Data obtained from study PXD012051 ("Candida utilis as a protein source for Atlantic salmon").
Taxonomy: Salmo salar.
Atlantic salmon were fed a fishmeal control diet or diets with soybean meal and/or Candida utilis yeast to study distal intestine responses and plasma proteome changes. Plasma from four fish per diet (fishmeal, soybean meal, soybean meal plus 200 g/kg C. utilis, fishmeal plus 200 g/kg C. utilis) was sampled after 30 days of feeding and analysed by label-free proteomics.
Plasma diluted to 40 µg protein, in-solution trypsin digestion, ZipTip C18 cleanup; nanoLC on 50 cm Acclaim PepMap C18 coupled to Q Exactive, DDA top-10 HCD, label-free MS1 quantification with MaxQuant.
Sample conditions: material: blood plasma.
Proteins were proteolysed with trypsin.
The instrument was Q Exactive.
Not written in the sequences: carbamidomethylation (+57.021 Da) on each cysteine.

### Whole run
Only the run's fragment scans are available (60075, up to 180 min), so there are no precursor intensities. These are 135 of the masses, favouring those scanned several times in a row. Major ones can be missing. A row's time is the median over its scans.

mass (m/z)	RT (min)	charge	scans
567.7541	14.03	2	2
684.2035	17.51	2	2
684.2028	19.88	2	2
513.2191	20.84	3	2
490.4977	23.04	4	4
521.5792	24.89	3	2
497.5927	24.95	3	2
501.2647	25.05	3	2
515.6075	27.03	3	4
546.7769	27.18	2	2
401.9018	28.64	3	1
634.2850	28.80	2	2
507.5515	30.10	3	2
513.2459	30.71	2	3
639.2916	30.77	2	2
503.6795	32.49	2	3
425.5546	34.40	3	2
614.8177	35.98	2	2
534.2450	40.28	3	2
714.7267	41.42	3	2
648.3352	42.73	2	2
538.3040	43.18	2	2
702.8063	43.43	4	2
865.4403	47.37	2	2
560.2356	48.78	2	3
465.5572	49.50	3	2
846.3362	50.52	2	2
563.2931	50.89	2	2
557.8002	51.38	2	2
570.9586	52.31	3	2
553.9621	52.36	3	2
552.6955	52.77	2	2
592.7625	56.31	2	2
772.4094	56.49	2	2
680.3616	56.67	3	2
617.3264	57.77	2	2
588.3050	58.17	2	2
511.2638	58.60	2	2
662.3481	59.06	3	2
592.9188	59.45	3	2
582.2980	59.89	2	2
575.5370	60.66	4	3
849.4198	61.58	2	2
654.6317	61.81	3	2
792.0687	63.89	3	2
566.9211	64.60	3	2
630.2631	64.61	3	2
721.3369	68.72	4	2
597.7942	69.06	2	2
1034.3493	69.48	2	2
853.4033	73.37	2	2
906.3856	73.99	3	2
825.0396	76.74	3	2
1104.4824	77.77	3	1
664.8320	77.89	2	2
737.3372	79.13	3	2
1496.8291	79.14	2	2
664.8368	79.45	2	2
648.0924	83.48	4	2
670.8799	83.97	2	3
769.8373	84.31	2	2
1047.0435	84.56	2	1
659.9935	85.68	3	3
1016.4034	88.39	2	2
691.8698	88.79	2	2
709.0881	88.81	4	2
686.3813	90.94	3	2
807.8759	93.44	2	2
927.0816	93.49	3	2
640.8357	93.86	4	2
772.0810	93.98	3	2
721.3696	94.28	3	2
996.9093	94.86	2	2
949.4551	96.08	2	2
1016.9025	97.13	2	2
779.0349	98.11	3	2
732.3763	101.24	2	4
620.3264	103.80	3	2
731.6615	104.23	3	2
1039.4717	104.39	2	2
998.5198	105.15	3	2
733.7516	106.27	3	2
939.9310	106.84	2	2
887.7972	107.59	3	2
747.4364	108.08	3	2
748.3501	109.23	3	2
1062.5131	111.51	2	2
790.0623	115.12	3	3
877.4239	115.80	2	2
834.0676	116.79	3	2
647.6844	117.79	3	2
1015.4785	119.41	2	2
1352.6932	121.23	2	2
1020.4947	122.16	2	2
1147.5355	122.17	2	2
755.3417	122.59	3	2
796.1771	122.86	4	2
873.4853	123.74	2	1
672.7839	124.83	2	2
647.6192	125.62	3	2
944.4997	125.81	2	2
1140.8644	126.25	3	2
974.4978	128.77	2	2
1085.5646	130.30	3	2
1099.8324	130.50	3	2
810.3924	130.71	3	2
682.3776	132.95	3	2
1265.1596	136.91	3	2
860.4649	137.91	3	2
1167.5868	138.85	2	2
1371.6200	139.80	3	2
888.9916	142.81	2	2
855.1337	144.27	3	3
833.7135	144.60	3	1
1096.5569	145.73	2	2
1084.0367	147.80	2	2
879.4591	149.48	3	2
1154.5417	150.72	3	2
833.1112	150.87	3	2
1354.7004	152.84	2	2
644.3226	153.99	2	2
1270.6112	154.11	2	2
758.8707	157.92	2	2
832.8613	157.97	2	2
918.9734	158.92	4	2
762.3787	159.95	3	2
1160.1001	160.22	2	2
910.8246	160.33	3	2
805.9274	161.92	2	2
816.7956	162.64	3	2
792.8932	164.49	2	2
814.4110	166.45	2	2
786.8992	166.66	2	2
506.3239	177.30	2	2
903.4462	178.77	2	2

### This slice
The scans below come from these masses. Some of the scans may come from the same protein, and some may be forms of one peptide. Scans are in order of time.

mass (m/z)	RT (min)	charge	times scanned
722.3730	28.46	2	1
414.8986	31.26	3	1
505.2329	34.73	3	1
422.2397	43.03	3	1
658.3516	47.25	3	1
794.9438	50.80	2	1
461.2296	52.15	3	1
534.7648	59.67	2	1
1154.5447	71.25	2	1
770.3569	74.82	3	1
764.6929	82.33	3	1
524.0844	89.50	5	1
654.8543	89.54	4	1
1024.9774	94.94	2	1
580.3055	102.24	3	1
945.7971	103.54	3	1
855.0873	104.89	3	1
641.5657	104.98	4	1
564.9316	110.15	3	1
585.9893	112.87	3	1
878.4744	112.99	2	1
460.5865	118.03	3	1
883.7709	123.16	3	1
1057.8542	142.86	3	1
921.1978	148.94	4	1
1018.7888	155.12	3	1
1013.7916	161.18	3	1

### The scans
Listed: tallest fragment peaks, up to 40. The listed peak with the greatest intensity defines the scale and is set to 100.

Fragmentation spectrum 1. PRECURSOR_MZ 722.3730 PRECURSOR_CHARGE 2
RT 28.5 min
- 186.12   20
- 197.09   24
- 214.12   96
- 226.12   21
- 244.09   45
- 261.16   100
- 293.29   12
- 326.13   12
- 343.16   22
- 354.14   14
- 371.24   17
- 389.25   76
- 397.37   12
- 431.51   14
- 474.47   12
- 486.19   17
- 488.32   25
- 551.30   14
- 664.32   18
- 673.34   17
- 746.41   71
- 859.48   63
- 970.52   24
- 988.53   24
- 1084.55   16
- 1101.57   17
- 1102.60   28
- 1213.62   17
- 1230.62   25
Rank 1: VNENQLEEVKNK (prob. 99%)
Interpreted peaks: 186.12: a2, 197.09: b2-NH3, 214.12: b2, 244.09: int. NE, 261.16: y2, 326.13: b3-NH3, 343.16: b3, 371.24: y3-H2O, 389.25: y3, 486.19: int. NENQ, 488.32: y4, 551.30: y9²⁺, 664.32: y11-NH3²⁺, 746.41: y6, 859.48: y7, 970.52: y8-NH3, 1084.55: y9-NH3, 1101.57: y9, 1213.62: y10-NH3, 1230.62: y10

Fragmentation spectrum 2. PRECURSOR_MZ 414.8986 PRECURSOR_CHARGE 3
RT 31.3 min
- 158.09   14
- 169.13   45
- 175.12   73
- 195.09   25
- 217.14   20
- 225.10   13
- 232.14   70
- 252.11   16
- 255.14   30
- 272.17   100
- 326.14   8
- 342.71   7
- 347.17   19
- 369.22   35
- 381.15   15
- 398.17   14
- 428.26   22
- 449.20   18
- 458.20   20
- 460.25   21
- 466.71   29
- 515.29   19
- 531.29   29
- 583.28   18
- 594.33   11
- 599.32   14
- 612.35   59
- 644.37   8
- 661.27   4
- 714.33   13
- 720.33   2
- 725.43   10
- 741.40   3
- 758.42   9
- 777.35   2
Rank 1: LQDKNIALDGR (prob. 99%)
Interpreted peaks: 158.09: y1-NH3, 175.12: y1, 232.14: y2, 347.17: y3, 460.25: y4, 531.29: y5, 599.32: b5, 644.37: y6, 741.40: y7-NH3, 758.42: y7

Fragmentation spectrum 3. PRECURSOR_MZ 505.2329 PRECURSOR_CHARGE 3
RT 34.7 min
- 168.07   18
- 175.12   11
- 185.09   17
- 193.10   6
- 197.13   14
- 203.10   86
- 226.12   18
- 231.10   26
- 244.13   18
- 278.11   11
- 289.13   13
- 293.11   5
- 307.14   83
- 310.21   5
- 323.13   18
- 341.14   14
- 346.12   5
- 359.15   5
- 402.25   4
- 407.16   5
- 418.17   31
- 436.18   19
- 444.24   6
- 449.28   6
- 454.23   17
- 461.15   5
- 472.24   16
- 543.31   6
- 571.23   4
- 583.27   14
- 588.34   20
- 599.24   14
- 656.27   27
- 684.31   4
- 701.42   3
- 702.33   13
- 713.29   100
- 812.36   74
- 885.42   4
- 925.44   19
Rank 1: TEDDKIVGGYECK (prob. 99%)
Interpreted peaks: 203.10: a2, 231.10: b2, 244.13: int. DK, 278.11: int. GGY, 289.13: y2-H2O, 293.11: int. YE, 307.14: y2, 346.12: b3, 359.15: int. DDK, 407.16: int. GGYE, 418.17: y3-H2O, 436.18: y3, 461.15: b4, 472.24: int. DDKI, 571.23: b5-H2O, 599.24: y4, 656.27: y5, 684.31: b6-H2O, 702.33: b6, 713.29: y6, 812.36: y7, 925.44: y8

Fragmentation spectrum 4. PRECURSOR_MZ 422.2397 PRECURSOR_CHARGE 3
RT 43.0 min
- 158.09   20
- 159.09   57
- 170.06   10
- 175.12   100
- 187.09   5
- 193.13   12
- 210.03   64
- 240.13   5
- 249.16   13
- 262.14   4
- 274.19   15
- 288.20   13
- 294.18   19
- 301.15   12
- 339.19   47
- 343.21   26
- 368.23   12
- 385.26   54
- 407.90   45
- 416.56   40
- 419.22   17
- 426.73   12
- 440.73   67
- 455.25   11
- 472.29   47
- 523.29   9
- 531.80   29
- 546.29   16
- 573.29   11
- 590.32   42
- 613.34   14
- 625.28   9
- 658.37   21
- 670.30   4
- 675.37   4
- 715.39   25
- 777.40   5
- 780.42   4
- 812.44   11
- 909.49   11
Rank 1: no reliable match

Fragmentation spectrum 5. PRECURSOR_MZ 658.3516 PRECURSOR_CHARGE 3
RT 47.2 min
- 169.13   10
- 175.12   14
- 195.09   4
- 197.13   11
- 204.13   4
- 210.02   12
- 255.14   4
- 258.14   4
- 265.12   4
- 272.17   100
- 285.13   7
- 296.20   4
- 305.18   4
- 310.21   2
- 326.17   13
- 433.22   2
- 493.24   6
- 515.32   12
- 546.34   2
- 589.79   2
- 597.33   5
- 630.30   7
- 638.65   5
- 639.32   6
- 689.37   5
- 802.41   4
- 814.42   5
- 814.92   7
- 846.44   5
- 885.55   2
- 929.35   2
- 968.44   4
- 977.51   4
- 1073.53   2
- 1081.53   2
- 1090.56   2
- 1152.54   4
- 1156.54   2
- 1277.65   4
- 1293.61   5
Rank 1: VPVLHGSASEKGDVPLDPR (prob. 90%)
Interpreted peaks: 169.13: a2, 175.12: y1, 195.09: int. HG, 197.13: b2, 255.14: y2-NH3, 258.14: int. EK, 272.17: y2, 296.20: b3, 310.21: int. PVL, 326.17: int. PLD, 546.34: b5, 597.33: y5, 639.32: b13²⁺, 977.51: b10, 1277.65: b13

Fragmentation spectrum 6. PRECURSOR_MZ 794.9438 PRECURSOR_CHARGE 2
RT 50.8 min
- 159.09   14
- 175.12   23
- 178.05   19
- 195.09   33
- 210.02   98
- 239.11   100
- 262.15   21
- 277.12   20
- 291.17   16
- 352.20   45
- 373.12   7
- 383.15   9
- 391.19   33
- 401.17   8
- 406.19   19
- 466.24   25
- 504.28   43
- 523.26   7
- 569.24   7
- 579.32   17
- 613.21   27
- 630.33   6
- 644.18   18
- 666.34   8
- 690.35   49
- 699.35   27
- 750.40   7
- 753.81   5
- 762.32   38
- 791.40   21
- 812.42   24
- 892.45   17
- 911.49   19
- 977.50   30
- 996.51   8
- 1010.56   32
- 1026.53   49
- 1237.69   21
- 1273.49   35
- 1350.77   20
Rank 1: THINVVIIGHVDSGK (prob. 98%)
Interpreted peaks: 239.11: b2, 291.17: y3, 352.20: b3, 406.19: y4, 466.24: b4, 504.28: y10-NH3²⁺, 812.42: y8, 1237.69: y12, 1350.77: y13

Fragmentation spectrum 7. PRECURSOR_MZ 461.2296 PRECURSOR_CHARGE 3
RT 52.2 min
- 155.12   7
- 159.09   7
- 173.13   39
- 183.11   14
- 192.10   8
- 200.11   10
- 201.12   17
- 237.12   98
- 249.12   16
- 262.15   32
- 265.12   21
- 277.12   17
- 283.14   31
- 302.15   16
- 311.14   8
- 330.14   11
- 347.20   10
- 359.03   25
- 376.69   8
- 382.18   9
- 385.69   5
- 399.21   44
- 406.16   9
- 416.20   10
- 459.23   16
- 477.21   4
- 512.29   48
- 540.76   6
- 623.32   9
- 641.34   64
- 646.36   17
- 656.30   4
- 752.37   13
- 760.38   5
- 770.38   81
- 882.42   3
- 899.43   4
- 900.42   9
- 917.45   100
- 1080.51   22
Rank 1: VTTYFEELHSR (prob. 99%)
Interpreted peaks: 173.13: a2, 183.11: b2-H2O, 200.11: y3²⁺, 201.12: b2, 237.12: int. TY-CO, 249.12: int. FE-CO, 262.15: y2, 265.12: int. TY, 277.12: int. FE, 283.14: int. YF-CO, 311.14: int. YF, 376.69: y6-H2O²⁺, 382.18: y3-NH3, 385.69: y6²⁺, 399.21: y3, 406.16: int. FEE, 459.23: y7²⁺, 512.29: y4, 540.76: y8²⁺, 623.32: y5-H2O, 641.34: y5, 752.37: y6-H2O, 770.38: y6, 899.43: y7-H2O, 900.42: y7-NH3, 917.45: y7, 1080.51: y8

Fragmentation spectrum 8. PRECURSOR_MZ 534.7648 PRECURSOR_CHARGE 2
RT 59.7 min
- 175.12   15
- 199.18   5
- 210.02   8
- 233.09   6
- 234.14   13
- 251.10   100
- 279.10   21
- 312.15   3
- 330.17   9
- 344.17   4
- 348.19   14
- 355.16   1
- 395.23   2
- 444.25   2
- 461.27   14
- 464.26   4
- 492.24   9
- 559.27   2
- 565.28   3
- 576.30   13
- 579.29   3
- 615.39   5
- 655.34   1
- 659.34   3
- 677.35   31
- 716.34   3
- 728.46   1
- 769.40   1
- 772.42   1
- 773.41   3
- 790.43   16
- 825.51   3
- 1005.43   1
Rank 1: DYITDLNSK (prob. 99%)
Interpreted peaks: 234.14: y2, 251.10: a2, 279.10: b2, 330.17: y6-H2O²⁺, 348.19: y3, 461.27: y4, 559.27: y5-NH3, 576.30: y5, 659.34: y6-H2O, 677.35: y6, 772.42: y7-H2O, 773.41: y7-NH3, 790.43: y7

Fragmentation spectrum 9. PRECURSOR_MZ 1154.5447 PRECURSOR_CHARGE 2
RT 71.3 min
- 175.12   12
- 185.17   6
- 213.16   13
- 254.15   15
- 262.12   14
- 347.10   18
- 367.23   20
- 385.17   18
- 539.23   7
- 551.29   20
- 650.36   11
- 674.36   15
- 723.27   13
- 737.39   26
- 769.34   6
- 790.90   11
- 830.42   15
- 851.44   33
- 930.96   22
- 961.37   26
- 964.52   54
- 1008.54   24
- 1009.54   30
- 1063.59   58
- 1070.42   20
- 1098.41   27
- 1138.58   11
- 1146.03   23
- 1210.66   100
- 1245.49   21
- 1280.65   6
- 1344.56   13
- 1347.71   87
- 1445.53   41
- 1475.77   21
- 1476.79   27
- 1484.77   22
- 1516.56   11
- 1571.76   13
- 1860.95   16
Rank 1: FNADSDSSHHFVLNSVGFATR (prob. 99%)
Interpreted peaks: 175.12: y1, 185.17: int. VL-CO, 213.16: int. VL, 262.12: b2, 551.29: y5, 650.36: y6, 674.36: y12²⁺, 737.39: y7, 851.44: y8, 930.96: y17²⁺, 961.37: b9, 964.52: y9, 1063.59: y10, 1070.42: a10, 1098.41: b10, 1146.03: precursor-NH3²⁺, 1210.66: y11, 1245.49: b11, 1344.56: b12, 1347.71: y12, 1484.77: y13

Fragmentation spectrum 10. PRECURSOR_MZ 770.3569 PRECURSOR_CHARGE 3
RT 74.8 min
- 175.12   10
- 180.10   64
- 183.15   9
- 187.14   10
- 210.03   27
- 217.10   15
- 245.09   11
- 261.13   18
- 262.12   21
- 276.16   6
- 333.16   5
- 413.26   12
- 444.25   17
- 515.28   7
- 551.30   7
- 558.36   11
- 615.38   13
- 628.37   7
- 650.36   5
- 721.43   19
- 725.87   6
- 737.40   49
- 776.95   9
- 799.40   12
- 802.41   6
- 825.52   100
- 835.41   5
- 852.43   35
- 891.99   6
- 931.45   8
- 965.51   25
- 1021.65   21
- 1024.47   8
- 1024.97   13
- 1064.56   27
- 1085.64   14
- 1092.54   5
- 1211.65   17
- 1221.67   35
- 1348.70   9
Relative to scan 9, the neutral mass is about 0.97 Da heavier. Recurring here: that scan's b2, y1, y5, y6 and y7. Shifted by that mass: that scan's y8 to 852.43, y9 to 965.51, y10 to 1064.56, y11 to 1211.65, y12 to 1348.70.
Rank 1: FNADSDSSHHFVLN(+0.98)SVGFATR (prob. 99%)
Interpreted peaks: 175.12: y1, 245.09: b2-NH3, 262.12: b2, 333.16: b3, 551.30: y5, 650.36: y6, 737.40: y7, 852.43: y8, 931.45: y17²⁺, 965.51: y9, 1024.47: y19²⁺, 1024.97: y19²⁺ iso1, 1064.56: y10, 1211.65: y11, 1348.70: y12

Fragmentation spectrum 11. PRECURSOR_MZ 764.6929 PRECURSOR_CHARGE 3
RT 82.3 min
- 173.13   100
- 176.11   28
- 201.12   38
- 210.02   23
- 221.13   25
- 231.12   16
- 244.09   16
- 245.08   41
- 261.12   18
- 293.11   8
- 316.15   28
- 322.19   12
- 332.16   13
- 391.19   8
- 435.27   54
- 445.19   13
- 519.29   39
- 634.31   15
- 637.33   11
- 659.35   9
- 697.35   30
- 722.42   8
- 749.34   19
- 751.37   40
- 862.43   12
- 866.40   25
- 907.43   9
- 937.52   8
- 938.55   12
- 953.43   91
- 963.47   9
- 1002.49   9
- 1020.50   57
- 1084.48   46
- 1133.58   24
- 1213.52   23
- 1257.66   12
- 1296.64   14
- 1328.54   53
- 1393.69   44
Rank 1: FTTEGAEYPYLGTLDDTRDK (prob. 99%)
Interpreted peaks: 221.13: a2, 231.12: b2-H2O, 332.16: b3-H2O, 445.19: int. TLDD, 519.29: y4, 634.31: y5, 697.35: y12²⁺, 749.34: y6, 862.43: y7, 907.43: y16²⁺, 963.47: y8, 1002.49: y9-H2O, 1020.50: y9, 1133.58: y10, 1296.64: y11, 1393.69: y12

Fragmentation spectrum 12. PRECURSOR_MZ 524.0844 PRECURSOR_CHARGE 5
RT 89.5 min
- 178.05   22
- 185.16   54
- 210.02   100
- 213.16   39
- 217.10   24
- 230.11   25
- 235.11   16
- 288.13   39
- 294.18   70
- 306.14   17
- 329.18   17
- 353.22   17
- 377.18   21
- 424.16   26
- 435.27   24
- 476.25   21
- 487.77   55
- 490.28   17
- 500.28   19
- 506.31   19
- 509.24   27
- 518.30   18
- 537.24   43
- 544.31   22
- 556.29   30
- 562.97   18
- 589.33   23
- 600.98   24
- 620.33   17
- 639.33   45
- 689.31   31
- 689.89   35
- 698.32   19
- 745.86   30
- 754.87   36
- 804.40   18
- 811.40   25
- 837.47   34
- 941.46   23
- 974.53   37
Rank 1: VIFSAALGGN(+0.98)GHIGPIHHDTTLIFK (prob. 75%)
Interpreted peaks: 185.16: a2, 213.16: b2, 230.11: int. SAA, 288.13: int. FSA-H2O, 294.18: y2, 306.14: int. FSA, 377.18: int. FSAA, 487.77: y8²⁺, 500.28: b5-H2O, 518.30: b5, 556.29: y9²⁺, 589.33: b6, 600.98: y16³⁺, 639.33: b14-H2O²⁺, 837.47: y7, 974.53: y8

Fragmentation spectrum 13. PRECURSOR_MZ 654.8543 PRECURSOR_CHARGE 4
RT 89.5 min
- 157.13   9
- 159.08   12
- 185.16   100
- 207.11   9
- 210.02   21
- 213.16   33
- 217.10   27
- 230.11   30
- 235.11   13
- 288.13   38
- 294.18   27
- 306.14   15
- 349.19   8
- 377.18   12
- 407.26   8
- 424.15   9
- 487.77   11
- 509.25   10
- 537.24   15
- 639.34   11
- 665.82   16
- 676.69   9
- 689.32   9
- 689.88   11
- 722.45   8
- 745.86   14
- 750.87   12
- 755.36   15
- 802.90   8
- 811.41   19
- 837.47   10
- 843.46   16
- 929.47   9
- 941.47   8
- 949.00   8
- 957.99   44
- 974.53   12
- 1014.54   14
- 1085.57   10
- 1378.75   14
Rank 1: VIFSAALGGN(+0.98)GHIGPIHHDTTLIFK (prob. 95%)
Interpreted peaks: 159.08: int. SA, 185.16: a2, 207.11: int. FS-CO, 213.16: b2, 217.10: int. FS-H2O, 230.11: int. SAA, 235.11: int. FS, 288.13: int. FSA-H2O, 294.18: y2, 306.14: int. FSA, 377.18: int. FSAA, 407.26: y3, 487.77: y8²⁺, 639.34: b14-H2O²⁺, 676.69: y19³⁺, 689.88: y12²⁺, 722.45: y6, 837.47: y7, 843.46: y15²⁺, 929.47: y17²⁺, 949.00: y18-H2O²⁺, 957.99: y18²⁺, 974.53: y8, 1014.54: y19²⁺, 1085.57: y21²⁺, 1378.75: y12

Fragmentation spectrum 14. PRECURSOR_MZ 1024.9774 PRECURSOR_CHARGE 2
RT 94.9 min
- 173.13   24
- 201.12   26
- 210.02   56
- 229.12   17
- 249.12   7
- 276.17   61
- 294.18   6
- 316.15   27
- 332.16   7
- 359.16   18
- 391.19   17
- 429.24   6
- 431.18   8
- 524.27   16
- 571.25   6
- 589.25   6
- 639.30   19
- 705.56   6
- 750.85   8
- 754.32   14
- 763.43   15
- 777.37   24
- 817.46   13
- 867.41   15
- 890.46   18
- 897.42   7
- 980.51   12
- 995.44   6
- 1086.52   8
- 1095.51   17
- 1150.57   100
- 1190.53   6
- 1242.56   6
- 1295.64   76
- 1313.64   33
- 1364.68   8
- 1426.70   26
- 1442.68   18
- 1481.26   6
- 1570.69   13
Relative to scan 11, this peptide measures about 243.12 Da lighter. Moved by the same mass: scan 11's y4 to 276.17 (y2 here), y5 to 391.19 (y3 here), y9 to 777.37 (y7 here), y10 to 890.46 (y8 here), y12 to 1150.57 (y10 here).
Rank 1: FTTEGAEYPYLGTLDDTR (prob. 90%)
Interpreted peaks: 201.12: int. LD-CO, 229.12: int. LD, 249.12: b2, 276.17: y2, 332.16: b3-H2O, 359.16: int. TEGA, 391.19: y3, 777.37: y7, 890.46: y8, 1150.57: y10, 1295.64: y11-H2O, 1313.64: y11, 1442.68: y12

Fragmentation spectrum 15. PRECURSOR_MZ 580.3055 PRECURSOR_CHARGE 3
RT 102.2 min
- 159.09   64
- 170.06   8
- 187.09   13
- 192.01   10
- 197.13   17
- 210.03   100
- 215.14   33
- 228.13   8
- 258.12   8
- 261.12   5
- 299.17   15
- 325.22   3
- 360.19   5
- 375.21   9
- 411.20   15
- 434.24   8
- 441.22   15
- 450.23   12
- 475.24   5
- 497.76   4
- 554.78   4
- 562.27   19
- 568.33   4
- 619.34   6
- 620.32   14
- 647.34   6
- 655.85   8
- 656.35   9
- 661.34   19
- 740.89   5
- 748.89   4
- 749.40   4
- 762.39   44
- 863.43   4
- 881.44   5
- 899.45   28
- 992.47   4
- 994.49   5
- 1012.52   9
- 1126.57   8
Rank 1: ELWAINLHTVSGWGR (prob. 99%)
Interpreted peaks: 159.09: W immonium, 215.14: a2, 228.13: int. IN, 258.12: int. WA, 299.17: int. AIN, 411.20: b3-H2O, 441.22: y8-H2O²⁺, 450.23: y8²⁺, 475.24: y4, 497.76: y9-H2O²⁺, 554.78: y10-H2O²⁺, 562.27: y5, 647.34: y12-NH3²⁺, 655.85: y12²⁺, 656.35: y12²⁺ iso1, 661.34: y6, 748.89: y13²⁺, 749.40: y13²⁺ iso1, 762.39: y7, 881.44: y8-H2O, 899.45: y8, 1012.52: y9, 1126.57: y10

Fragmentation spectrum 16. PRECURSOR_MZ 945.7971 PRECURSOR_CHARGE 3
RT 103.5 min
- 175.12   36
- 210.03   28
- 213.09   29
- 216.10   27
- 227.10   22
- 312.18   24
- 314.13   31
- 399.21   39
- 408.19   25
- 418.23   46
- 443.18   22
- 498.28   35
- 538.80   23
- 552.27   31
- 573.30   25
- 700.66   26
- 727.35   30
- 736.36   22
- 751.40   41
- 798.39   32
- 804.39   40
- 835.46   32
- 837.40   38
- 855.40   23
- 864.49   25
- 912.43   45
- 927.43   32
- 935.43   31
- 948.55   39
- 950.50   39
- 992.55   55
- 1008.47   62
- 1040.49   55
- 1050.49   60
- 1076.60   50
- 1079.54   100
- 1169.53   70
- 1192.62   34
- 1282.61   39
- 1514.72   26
Rank 1: DRTTVYTLELQTMLEQNANDVSHR via the M+1 peak (prob. 98%)
Interpreted peaks: 175.12: y1, 312.18: y2, 399.21: y3, 498.28: y4, 573.30: b5, 727.35: y6, 736.36: b6, 798.39: y7, 837.40: b7, 912.43: y8, 950.50: b8, 1040.49: y9, 1079.54: b9, 1169.53: y10, 1192.62: b10, 1282.61: y11, 1514.72: y13

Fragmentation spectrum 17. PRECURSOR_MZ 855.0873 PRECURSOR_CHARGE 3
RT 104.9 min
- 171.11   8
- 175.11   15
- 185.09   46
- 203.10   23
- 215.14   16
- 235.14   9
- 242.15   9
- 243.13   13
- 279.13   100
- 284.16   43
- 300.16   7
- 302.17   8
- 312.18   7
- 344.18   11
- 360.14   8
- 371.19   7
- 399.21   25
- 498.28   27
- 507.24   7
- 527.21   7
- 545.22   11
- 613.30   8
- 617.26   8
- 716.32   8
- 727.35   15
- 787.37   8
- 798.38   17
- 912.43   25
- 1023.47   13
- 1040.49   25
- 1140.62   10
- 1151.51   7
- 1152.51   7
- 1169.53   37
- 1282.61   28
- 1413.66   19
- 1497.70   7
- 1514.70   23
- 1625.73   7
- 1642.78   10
Rank 1: TTVYTLELQTMLEQNANDVSHR (prob. 99%)
Interpreted peaks: 175.11: a2, 185.09: b2-H2O, 203.10: b2, 215.14: int. TL, 242.15: int. LQ, 243.13: int. LE, 284.16: b3-H2O, 302.17: b3, 312.18: y2, 344.18: int. TLE, 371.19: int. ELQ, 399.21: y3, 498.28: y4, 507.24: int. YTLE, 613.30: y5, 727.35: y6, 798.38: y7, 912.43: y8, 1023.47: y9-NH3, 1040.49: y9, 1151.51: y10-H2O, 1152.51: y10-NH3, 1169.53: y10, 1282.61: y11, 1413.66: y12, 1497.70: y13-NH3, 1514.70: y13, 1625.73: y14-NH3, 1642.78: y14

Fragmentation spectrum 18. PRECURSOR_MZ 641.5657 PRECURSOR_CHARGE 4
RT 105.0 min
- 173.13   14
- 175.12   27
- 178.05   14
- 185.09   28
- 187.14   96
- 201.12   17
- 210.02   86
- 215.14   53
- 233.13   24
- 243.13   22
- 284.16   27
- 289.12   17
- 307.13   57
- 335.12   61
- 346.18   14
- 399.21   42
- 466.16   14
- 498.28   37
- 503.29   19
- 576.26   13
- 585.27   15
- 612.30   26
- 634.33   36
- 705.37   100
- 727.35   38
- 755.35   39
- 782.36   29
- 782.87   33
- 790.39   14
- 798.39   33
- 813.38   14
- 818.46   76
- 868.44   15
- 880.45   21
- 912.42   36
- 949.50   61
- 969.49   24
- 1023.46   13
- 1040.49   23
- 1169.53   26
The same neutral mass as scan 17, in a different charge state and at about the same time. The peaks in common include scan 17's y3, y4, y6, y7, y9 and y10.
Rank 1: TTVYTLELQTMLEQNANDVSHR (prob. 90%)
Interpreted peaks: 175.12: y1, 185.09: b2-H2O, 284.16: b3-H2O, 346.18: int. TML, 399.21: y3, 498.28: y4, 576.26: y10-H2O²⁺, 585.27: y10²⁺, 727.35: y6, 790.39: b7-H2O, 798.39: y7, 1023.46: y9-NH3, 1040.49: y9, 1169.53: y10

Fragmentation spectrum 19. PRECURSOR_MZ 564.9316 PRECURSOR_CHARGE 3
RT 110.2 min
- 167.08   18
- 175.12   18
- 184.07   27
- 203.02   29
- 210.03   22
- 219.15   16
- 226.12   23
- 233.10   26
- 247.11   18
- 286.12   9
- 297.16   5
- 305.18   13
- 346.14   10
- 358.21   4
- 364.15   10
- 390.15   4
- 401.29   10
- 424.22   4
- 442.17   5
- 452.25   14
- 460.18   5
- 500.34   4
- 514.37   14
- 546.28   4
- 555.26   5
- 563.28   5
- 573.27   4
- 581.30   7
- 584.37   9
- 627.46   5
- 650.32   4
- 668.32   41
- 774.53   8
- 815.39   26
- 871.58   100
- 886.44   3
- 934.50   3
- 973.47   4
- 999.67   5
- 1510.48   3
Rank 1: MTASSIESAFSEFASK (prob. 99%)
Interpreted peaks: 233.10: b2, 286.12: b3-H2O, 305.18: y3, 346.14: int. FSE-H2O, 364.15: int. FSE, 452.25: y4, 460.18: b5-H2O, 563.28: y5-H2O, 573.27: b6-H2O, 581.30: y5, 650.32: y6-H2O, 668.32: y6, 815.39: y7, 886.44: y8, 973.47: y9

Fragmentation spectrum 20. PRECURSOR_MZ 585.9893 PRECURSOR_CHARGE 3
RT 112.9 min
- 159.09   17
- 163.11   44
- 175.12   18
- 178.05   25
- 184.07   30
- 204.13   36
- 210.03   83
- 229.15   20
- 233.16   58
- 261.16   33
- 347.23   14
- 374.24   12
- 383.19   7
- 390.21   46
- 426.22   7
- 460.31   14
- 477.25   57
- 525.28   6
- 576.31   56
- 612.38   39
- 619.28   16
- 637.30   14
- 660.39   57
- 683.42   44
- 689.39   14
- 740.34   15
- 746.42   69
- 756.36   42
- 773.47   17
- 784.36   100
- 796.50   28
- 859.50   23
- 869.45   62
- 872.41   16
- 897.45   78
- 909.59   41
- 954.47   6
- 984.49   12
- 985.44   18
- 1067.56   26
Rank 1: YRDTTFLLGIVSWGK (prob. 90%)
Interpreted peaks: 159.09: W immonium, 204.13: y2, 233.16: int. FL-CO, 261.16: int. FL, 374.24: int. FLL, 390.21: y3, 477.25: y4, 525.28: b9-H2O²⁺, 576.31: y5, 619.28: b5-H2O, 637.30: b5, 689.39: y6, 746.42: y7, 756.36: a6, 784.36: b6, 859.50: y8, 869.45: a7, 897.45: b7, 1067.56: b9

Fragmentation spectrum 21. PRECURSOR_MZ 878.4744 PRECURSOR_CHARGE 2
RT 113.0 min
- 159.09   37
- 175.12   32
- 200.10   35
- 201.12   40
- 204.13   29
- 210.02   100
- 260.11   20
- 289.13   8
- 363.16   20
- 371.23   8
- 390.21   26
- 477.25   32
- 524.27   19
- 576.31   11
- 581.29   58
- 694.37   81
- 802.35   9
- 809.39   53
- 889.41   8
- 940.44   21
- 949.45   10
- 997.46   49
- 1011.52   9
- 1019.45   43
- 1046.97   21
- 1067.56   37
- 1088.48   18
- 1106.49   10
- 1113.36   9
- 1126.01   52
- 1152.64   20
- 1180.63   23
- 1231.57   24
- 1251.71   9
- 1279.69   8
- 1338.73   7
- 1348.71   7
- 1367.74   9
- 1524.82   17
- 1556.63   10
Same neutral mass as scan 20, in a different charge state and at about the same time. Recurring here: that scan's b9, y2, y3, y4 and y5.
Rank 1: YRDTTFLLGIVSWGK (prob. 90%)
Interpreted peaks: 159.09: W immonium, 204.13: y2, 390.21: y3, 477.25: y4, 576.31: y5, 1067.56: b9, 1152.64: a10, 1180.63: b10, 1251.71: a11, 1279.69: b11, 1348.71: b12-H2O

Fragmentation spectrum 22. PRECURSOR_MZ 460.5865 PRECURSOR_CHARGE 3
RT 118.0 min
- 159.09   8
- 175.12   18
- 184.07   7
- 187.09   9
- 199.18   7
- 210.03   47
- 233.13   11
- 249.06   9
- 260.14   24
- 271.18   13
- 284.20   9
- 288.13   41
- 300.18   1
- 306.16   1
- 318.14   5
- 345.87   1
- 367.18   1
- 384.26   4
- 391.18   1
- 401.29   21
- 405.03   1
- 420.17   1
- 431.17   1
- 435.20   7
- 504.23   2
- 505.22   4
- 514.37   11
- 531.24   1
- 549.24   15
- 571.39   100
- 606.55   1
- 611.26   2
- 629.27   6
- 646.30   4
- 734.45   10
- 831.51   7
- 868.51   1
Rank 1: TWFNPYGLIIR (prob. 99%)
Interpreted peaks: 159.09: W immonium, 175.12: y1, 260.14: a2, 271.18: y2-NH3, 284.20: int. GLI, 288.13: b2, 318.14: int. PYG, 384.26: y3-NH3, 401.29: y3, 435.20: b3, 514.37: y4, 531.24: b4-H2O, 549.24: b4, 571.39: y5, 629.27: b5-NH3, 646.30: b5, 734.45: y6, 831.51: y7

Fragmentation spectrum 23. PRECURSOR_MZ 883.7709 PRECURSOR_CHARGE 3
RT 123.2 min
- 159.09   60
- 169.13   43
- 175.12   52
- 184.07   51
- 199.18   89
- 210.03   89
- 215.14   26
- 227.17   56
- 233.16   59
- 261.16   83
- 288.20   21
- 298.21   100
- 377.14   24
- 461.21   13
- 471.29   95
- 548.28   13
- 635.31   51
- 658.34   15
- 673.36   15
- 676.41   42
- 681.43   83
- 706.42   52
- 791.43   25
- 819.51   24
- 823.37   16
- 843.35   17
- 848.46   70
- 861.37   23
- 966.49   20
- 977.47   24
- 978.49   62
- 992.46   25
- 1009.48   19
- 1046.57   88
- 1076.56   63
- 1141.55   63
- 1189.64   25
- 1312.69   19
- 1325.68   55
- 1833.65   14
Rank 1: SSGDGADNGANAVTLQLEVGDQIFIR via the M+2 peak (prob. 65%); alternatively SSGDGADN(+0.98)GANAVTLQLEVGDQIFIR via the M+1 peak (prob. 15%)
Interpreted peaks for the first candidate: 175.12: y1, 288.20: y2, 676.41: y5, 791.43: y6, 848.46: y7, 1076.56: y9, 1189.64: y10

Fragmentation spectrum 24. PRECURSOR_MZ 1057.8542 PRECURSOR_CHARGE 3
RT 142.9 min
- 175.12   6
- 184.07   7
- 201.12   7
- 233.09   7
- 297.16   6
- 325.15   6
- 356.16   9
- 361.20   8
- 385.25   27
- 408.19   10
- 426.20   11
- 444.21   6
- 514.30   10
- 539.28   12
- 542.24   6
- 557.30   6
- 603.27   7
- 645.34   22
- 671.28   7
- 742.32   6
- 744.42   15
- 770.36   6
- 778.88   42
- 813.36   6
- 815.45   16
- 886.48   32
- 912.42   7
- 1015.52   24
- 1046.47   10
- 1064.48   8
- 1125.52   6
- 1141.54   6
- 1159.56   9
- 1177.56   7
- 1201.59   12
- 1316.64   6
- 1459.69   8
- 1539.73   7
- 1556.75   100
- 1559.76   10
Rank 1: EVNTLSDFGTLYSAVP(+15.99)GSNWEAAVMEPLR via the M+2 peak (prob. 90%)
Interpreted peaks: 175.12: y1, 201.12: a2, 325.15: b3-H2O, 385.25: y3, 426.20: b4-H2O, 444.21: b4, 514.30: y4, 539.28: b5-H2O, 557.30: b5, 645.34: y5, 742.32: b7-NH3, 744.42: y6, 815.45: y7, 886.48: y8, 1015.52: y9, 1046.47: b10-H2O, 1064.48: b10, 1159.56: b11-H2O, 1177.56: b11, 1201.59: y10, 1459.69: y13

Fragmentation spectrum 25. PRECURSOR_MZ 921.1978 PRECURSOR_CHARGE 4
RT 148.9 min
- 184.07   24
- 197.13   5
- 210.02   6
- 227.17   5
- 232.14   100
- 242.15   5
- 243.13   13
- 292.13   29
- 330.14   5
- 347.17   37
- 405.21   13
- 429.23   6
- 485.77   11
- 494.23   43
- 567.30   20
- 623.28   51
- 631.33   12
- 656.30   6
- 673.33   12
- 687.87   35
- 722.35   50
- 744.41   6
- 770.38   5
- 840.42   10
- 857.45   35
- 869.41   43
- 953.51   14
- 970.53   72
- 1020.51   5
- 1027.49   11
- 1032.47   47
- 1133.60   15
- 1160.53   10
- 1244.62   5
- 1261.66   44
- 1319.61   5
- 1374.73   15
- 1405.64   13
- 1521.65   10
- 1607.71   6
Rank 1: LPYGNQLALYQILEASTAQSDSGTQYFVEFN(+0.98)GR (prob. 98%)
Interpreted peaks: 227.17: int. IL, 232.14: y2, 242.15: int. QL, 243.13: int. LE, 292.13: int. YQ, 330.14: y3-NH3, 347.17: y3, 405.21: int. LYQ, 494.23: y4, 623.28: y5, 656.30: b6-NH3, 673.33: b6, 722.35: y6, 840.42: b8-NH3, 857.45: b8, 869.41: y7, 953.51: b9-NH3, 970.53: b9, 1032.47: y8, 1133.60: b10, 1160.53: y9, 1244.62: b11-NH3, 1261.66: b11, 1374.73: b12, 1405.64: y12, 1607.71: y14

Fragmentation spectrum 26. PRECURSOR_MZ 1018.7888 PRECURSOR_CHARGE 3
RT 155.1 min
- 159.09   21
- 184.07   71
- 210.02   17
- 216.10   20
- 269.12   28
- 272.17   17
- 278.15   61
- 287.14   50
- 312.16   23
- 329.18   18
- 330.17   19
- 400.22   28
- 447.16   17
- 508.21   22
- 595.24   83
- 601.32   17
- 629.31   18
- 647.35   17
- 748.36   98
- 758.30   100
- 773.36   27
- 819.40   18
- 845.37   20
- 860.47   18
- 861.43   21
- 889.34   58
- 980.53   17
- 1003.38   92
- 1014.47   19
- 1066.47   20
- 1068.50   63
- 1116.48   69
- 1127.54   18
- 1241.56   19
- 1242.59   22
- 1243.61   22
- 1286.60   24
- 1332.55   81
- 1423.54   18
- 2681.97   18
Rank 1: ASQLSSELDTLITDTM(+15.99)SELNMYSDDMK (prob. 90%)
Interpreted peaks: 216.10: int. SQ, 269.12: b3-H2O, 278.15: y2, 287.14: b3, 312.16: int. SEL-H2O, 329.18: int. SQL, 330.17: int. SEL, 400.22: b4, 508.21: y4, 595.24: y5, 758.30: y6, 889.34: y7, 1003.38: y8, 1014.47: b10-H2O, 1116.48: y9, 1127.54: b11-H2O, 1332.55: y11

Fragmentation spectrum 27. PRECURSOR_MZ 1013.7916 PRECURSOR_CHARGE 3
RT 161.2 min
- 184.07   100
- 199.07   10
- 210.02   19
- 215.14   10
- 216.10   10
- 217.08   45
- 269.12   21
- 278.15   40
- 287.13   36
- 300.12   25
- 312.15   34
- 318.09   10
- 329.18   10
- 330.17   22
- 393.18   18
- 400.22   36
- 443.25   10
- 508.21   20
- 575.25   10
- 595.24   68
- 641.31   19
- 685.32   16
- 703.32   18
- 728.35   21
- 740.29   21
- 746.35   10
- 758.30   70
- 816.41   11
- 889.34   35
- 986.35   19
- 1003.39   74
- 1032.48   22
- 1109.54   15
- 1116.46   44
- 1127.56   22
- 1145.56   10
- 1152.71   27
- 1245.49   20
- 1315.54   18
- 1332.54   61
Rank 1: ASQLSSELDTLITDTMSELNMYSDDMK via the M+1 peak (prob. 99%)
Interpreted peaks: 199.07: int. SE-H2O, 215.14: int. TL, 216.10: int. SQ, 217.08: int. SE, 269.12: b3-H2O, 278.15: y2, 287.13: b3, 312.15: int. SEL-H2O, 318.09: int. SDD, 329.18: int. SQL, 330.17: int. SEL, 393.18: y3, 400.22: b4, 443.25: int. LDTL, 508.21: y4, 595.24: y5, 685.32: b7-H2O, 703.32: b7, 740.29: y6-H2O, 758.30: y6, 816.41: b8, 889.34: y7, 986.35: y8-NH3, 1003.39: y8, 1032.48: b10, 1116.46: y9, 1127.56: b11-H2O, 1145.56: b11, 1245.49: y10, 1332.54: y11

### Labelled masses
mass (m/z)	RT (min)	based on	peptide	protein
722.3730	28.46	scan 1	VNENQLEEVKNK	Complement C1q subcomponent subunit B (A0A1S3QRS8)
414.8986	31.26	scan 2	LQDKNIALDGR	tfr1a
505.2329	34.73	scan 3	TEDDKIVGGYECK	Trypsin-2 (P35032)
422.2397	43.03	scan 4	unlabelled	-
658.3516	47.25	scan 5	VPVLHGSASEKGDVPLDPR	Coagulation factor VII (A0A1S3MXD2)
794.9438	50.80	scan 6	THINVVIIGHVDSGK	a variant or close relative of eef1a1a
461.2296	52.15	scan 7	VTTYFEELHSR	apoea
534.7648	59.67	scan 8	DYITDLNSK	apoea
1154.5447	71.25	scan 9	FNADSDSSHHFVLNSVGFATR	Kininogen-1 (A0A1S3T6N2)
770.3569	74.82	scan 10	FNADSDSSHHFVLN(+0.98)SVGFATR	Kininogen-1 (A0A1S3T6N2)
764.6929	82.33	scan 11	FTTEGAEYPYLGTLDDTRDK	tfr1a
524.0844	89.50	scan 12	VIFSAALGGN(+0.98)GHIGPIHHDTTLIFK (uncertain)	Complement C1q subcomponent subunit B (A0A1S3QRS8), if the peptide is right
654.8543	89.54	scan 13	VIFSAALGGN(+0.98)GHIGPIHHDTTLIFK	Complement C1q subcomponent subunit B (A0A1S3QRS8)
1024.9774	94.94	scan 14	FTTEGAEYPYLGTLDDTR	tfr1a
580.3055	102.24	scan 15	ELWAINLHTVSGWGR	Coagulation factor VII (A0A1S3MXD2)
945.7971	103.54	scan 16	DRTTVYTLELQTMLEQNANDVSHR via the M+1 peak	apoea
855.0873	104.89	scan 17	TTVYTLELQTMLEQNANDVSHR	apoea
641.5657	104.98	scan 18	TTVYTLELQTMLEQNANDVSHR	apoea
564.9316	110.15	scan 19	MTASSIESAFSEFASK	tfr1a
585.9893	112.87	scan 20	YRDTTFLLGIVSWGK	Coagulation factor VII (A0A1S3MXD2)
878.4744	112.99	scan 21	YRDTTFLLGIVSWGK	Coagulation factor VII (A0A1S3MXD2)
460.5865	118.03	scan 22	TWFNPYGLIIR	apoea
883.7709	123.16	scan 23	SSGDGADNGANAVTLQLEVGDQIFIR via the M+2 peak (uncertain)	Complement C1q subcomponent subunit B (A0A1S3QRS8)
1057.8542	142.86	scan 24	EVNTLSDFGTLYSAVP(+15.99)GSNWEAAVMEPLR via the M+2 peak	tfr1a
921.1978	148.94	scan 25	LPYGNQLALYQILEASTAQSDSGTQYFVEFN(+0.98)GR	Kininogen-1 (A0A1S3T6N2)
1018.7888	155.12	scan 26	ASQLSSELDTLITDTM(+15.99)SELNMYSDDMK	apoea
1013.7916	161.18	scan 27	ASQLSSELDTLITDTMSELNMYSDDMK via the M+1 peak	apoea

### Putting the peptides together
- Scans 1, 13 and 23: 3 peptides of Complement C1q subcomponent subunit B (LOC106597563, A0A1S3QRS8). These scans cover residues 77-88, 93-117 and 175-200 of its 224 residues. Scan 12 may belong here too.
- Scans 2, 11, 14, 19 and 24: 5 peptides of Transferrin receptor protein 1 (tfr1a, A0A1S3QWQ7). These scans cover residues 143-158, 245-255, 510-538 and 559-578 of its 771 residues.
- Scans 5, 15, 20 and 21: 3 peptides of Coagulation factor VII (f7, A0A1S3MXD2). These scans cover residues 176-194, 315-329 and 390-404 of its 459 residues.
- Scans 7, 8, 16, 17, 18, 22, 26 and 27: 6 peptides of Apolipoprotein Ea (apoea, A0A1S3M355). These scans cover residues 40-48, 58-84, 118-141, 164-174 and 250-260 of its 270 residues.
- Scans 9, 10 and 25: 2 peptides of Kininogen-1 (LOC106613935, A0A1S3T6N2). These scans cover residues 54-86 and 172-192 of its 371 residues.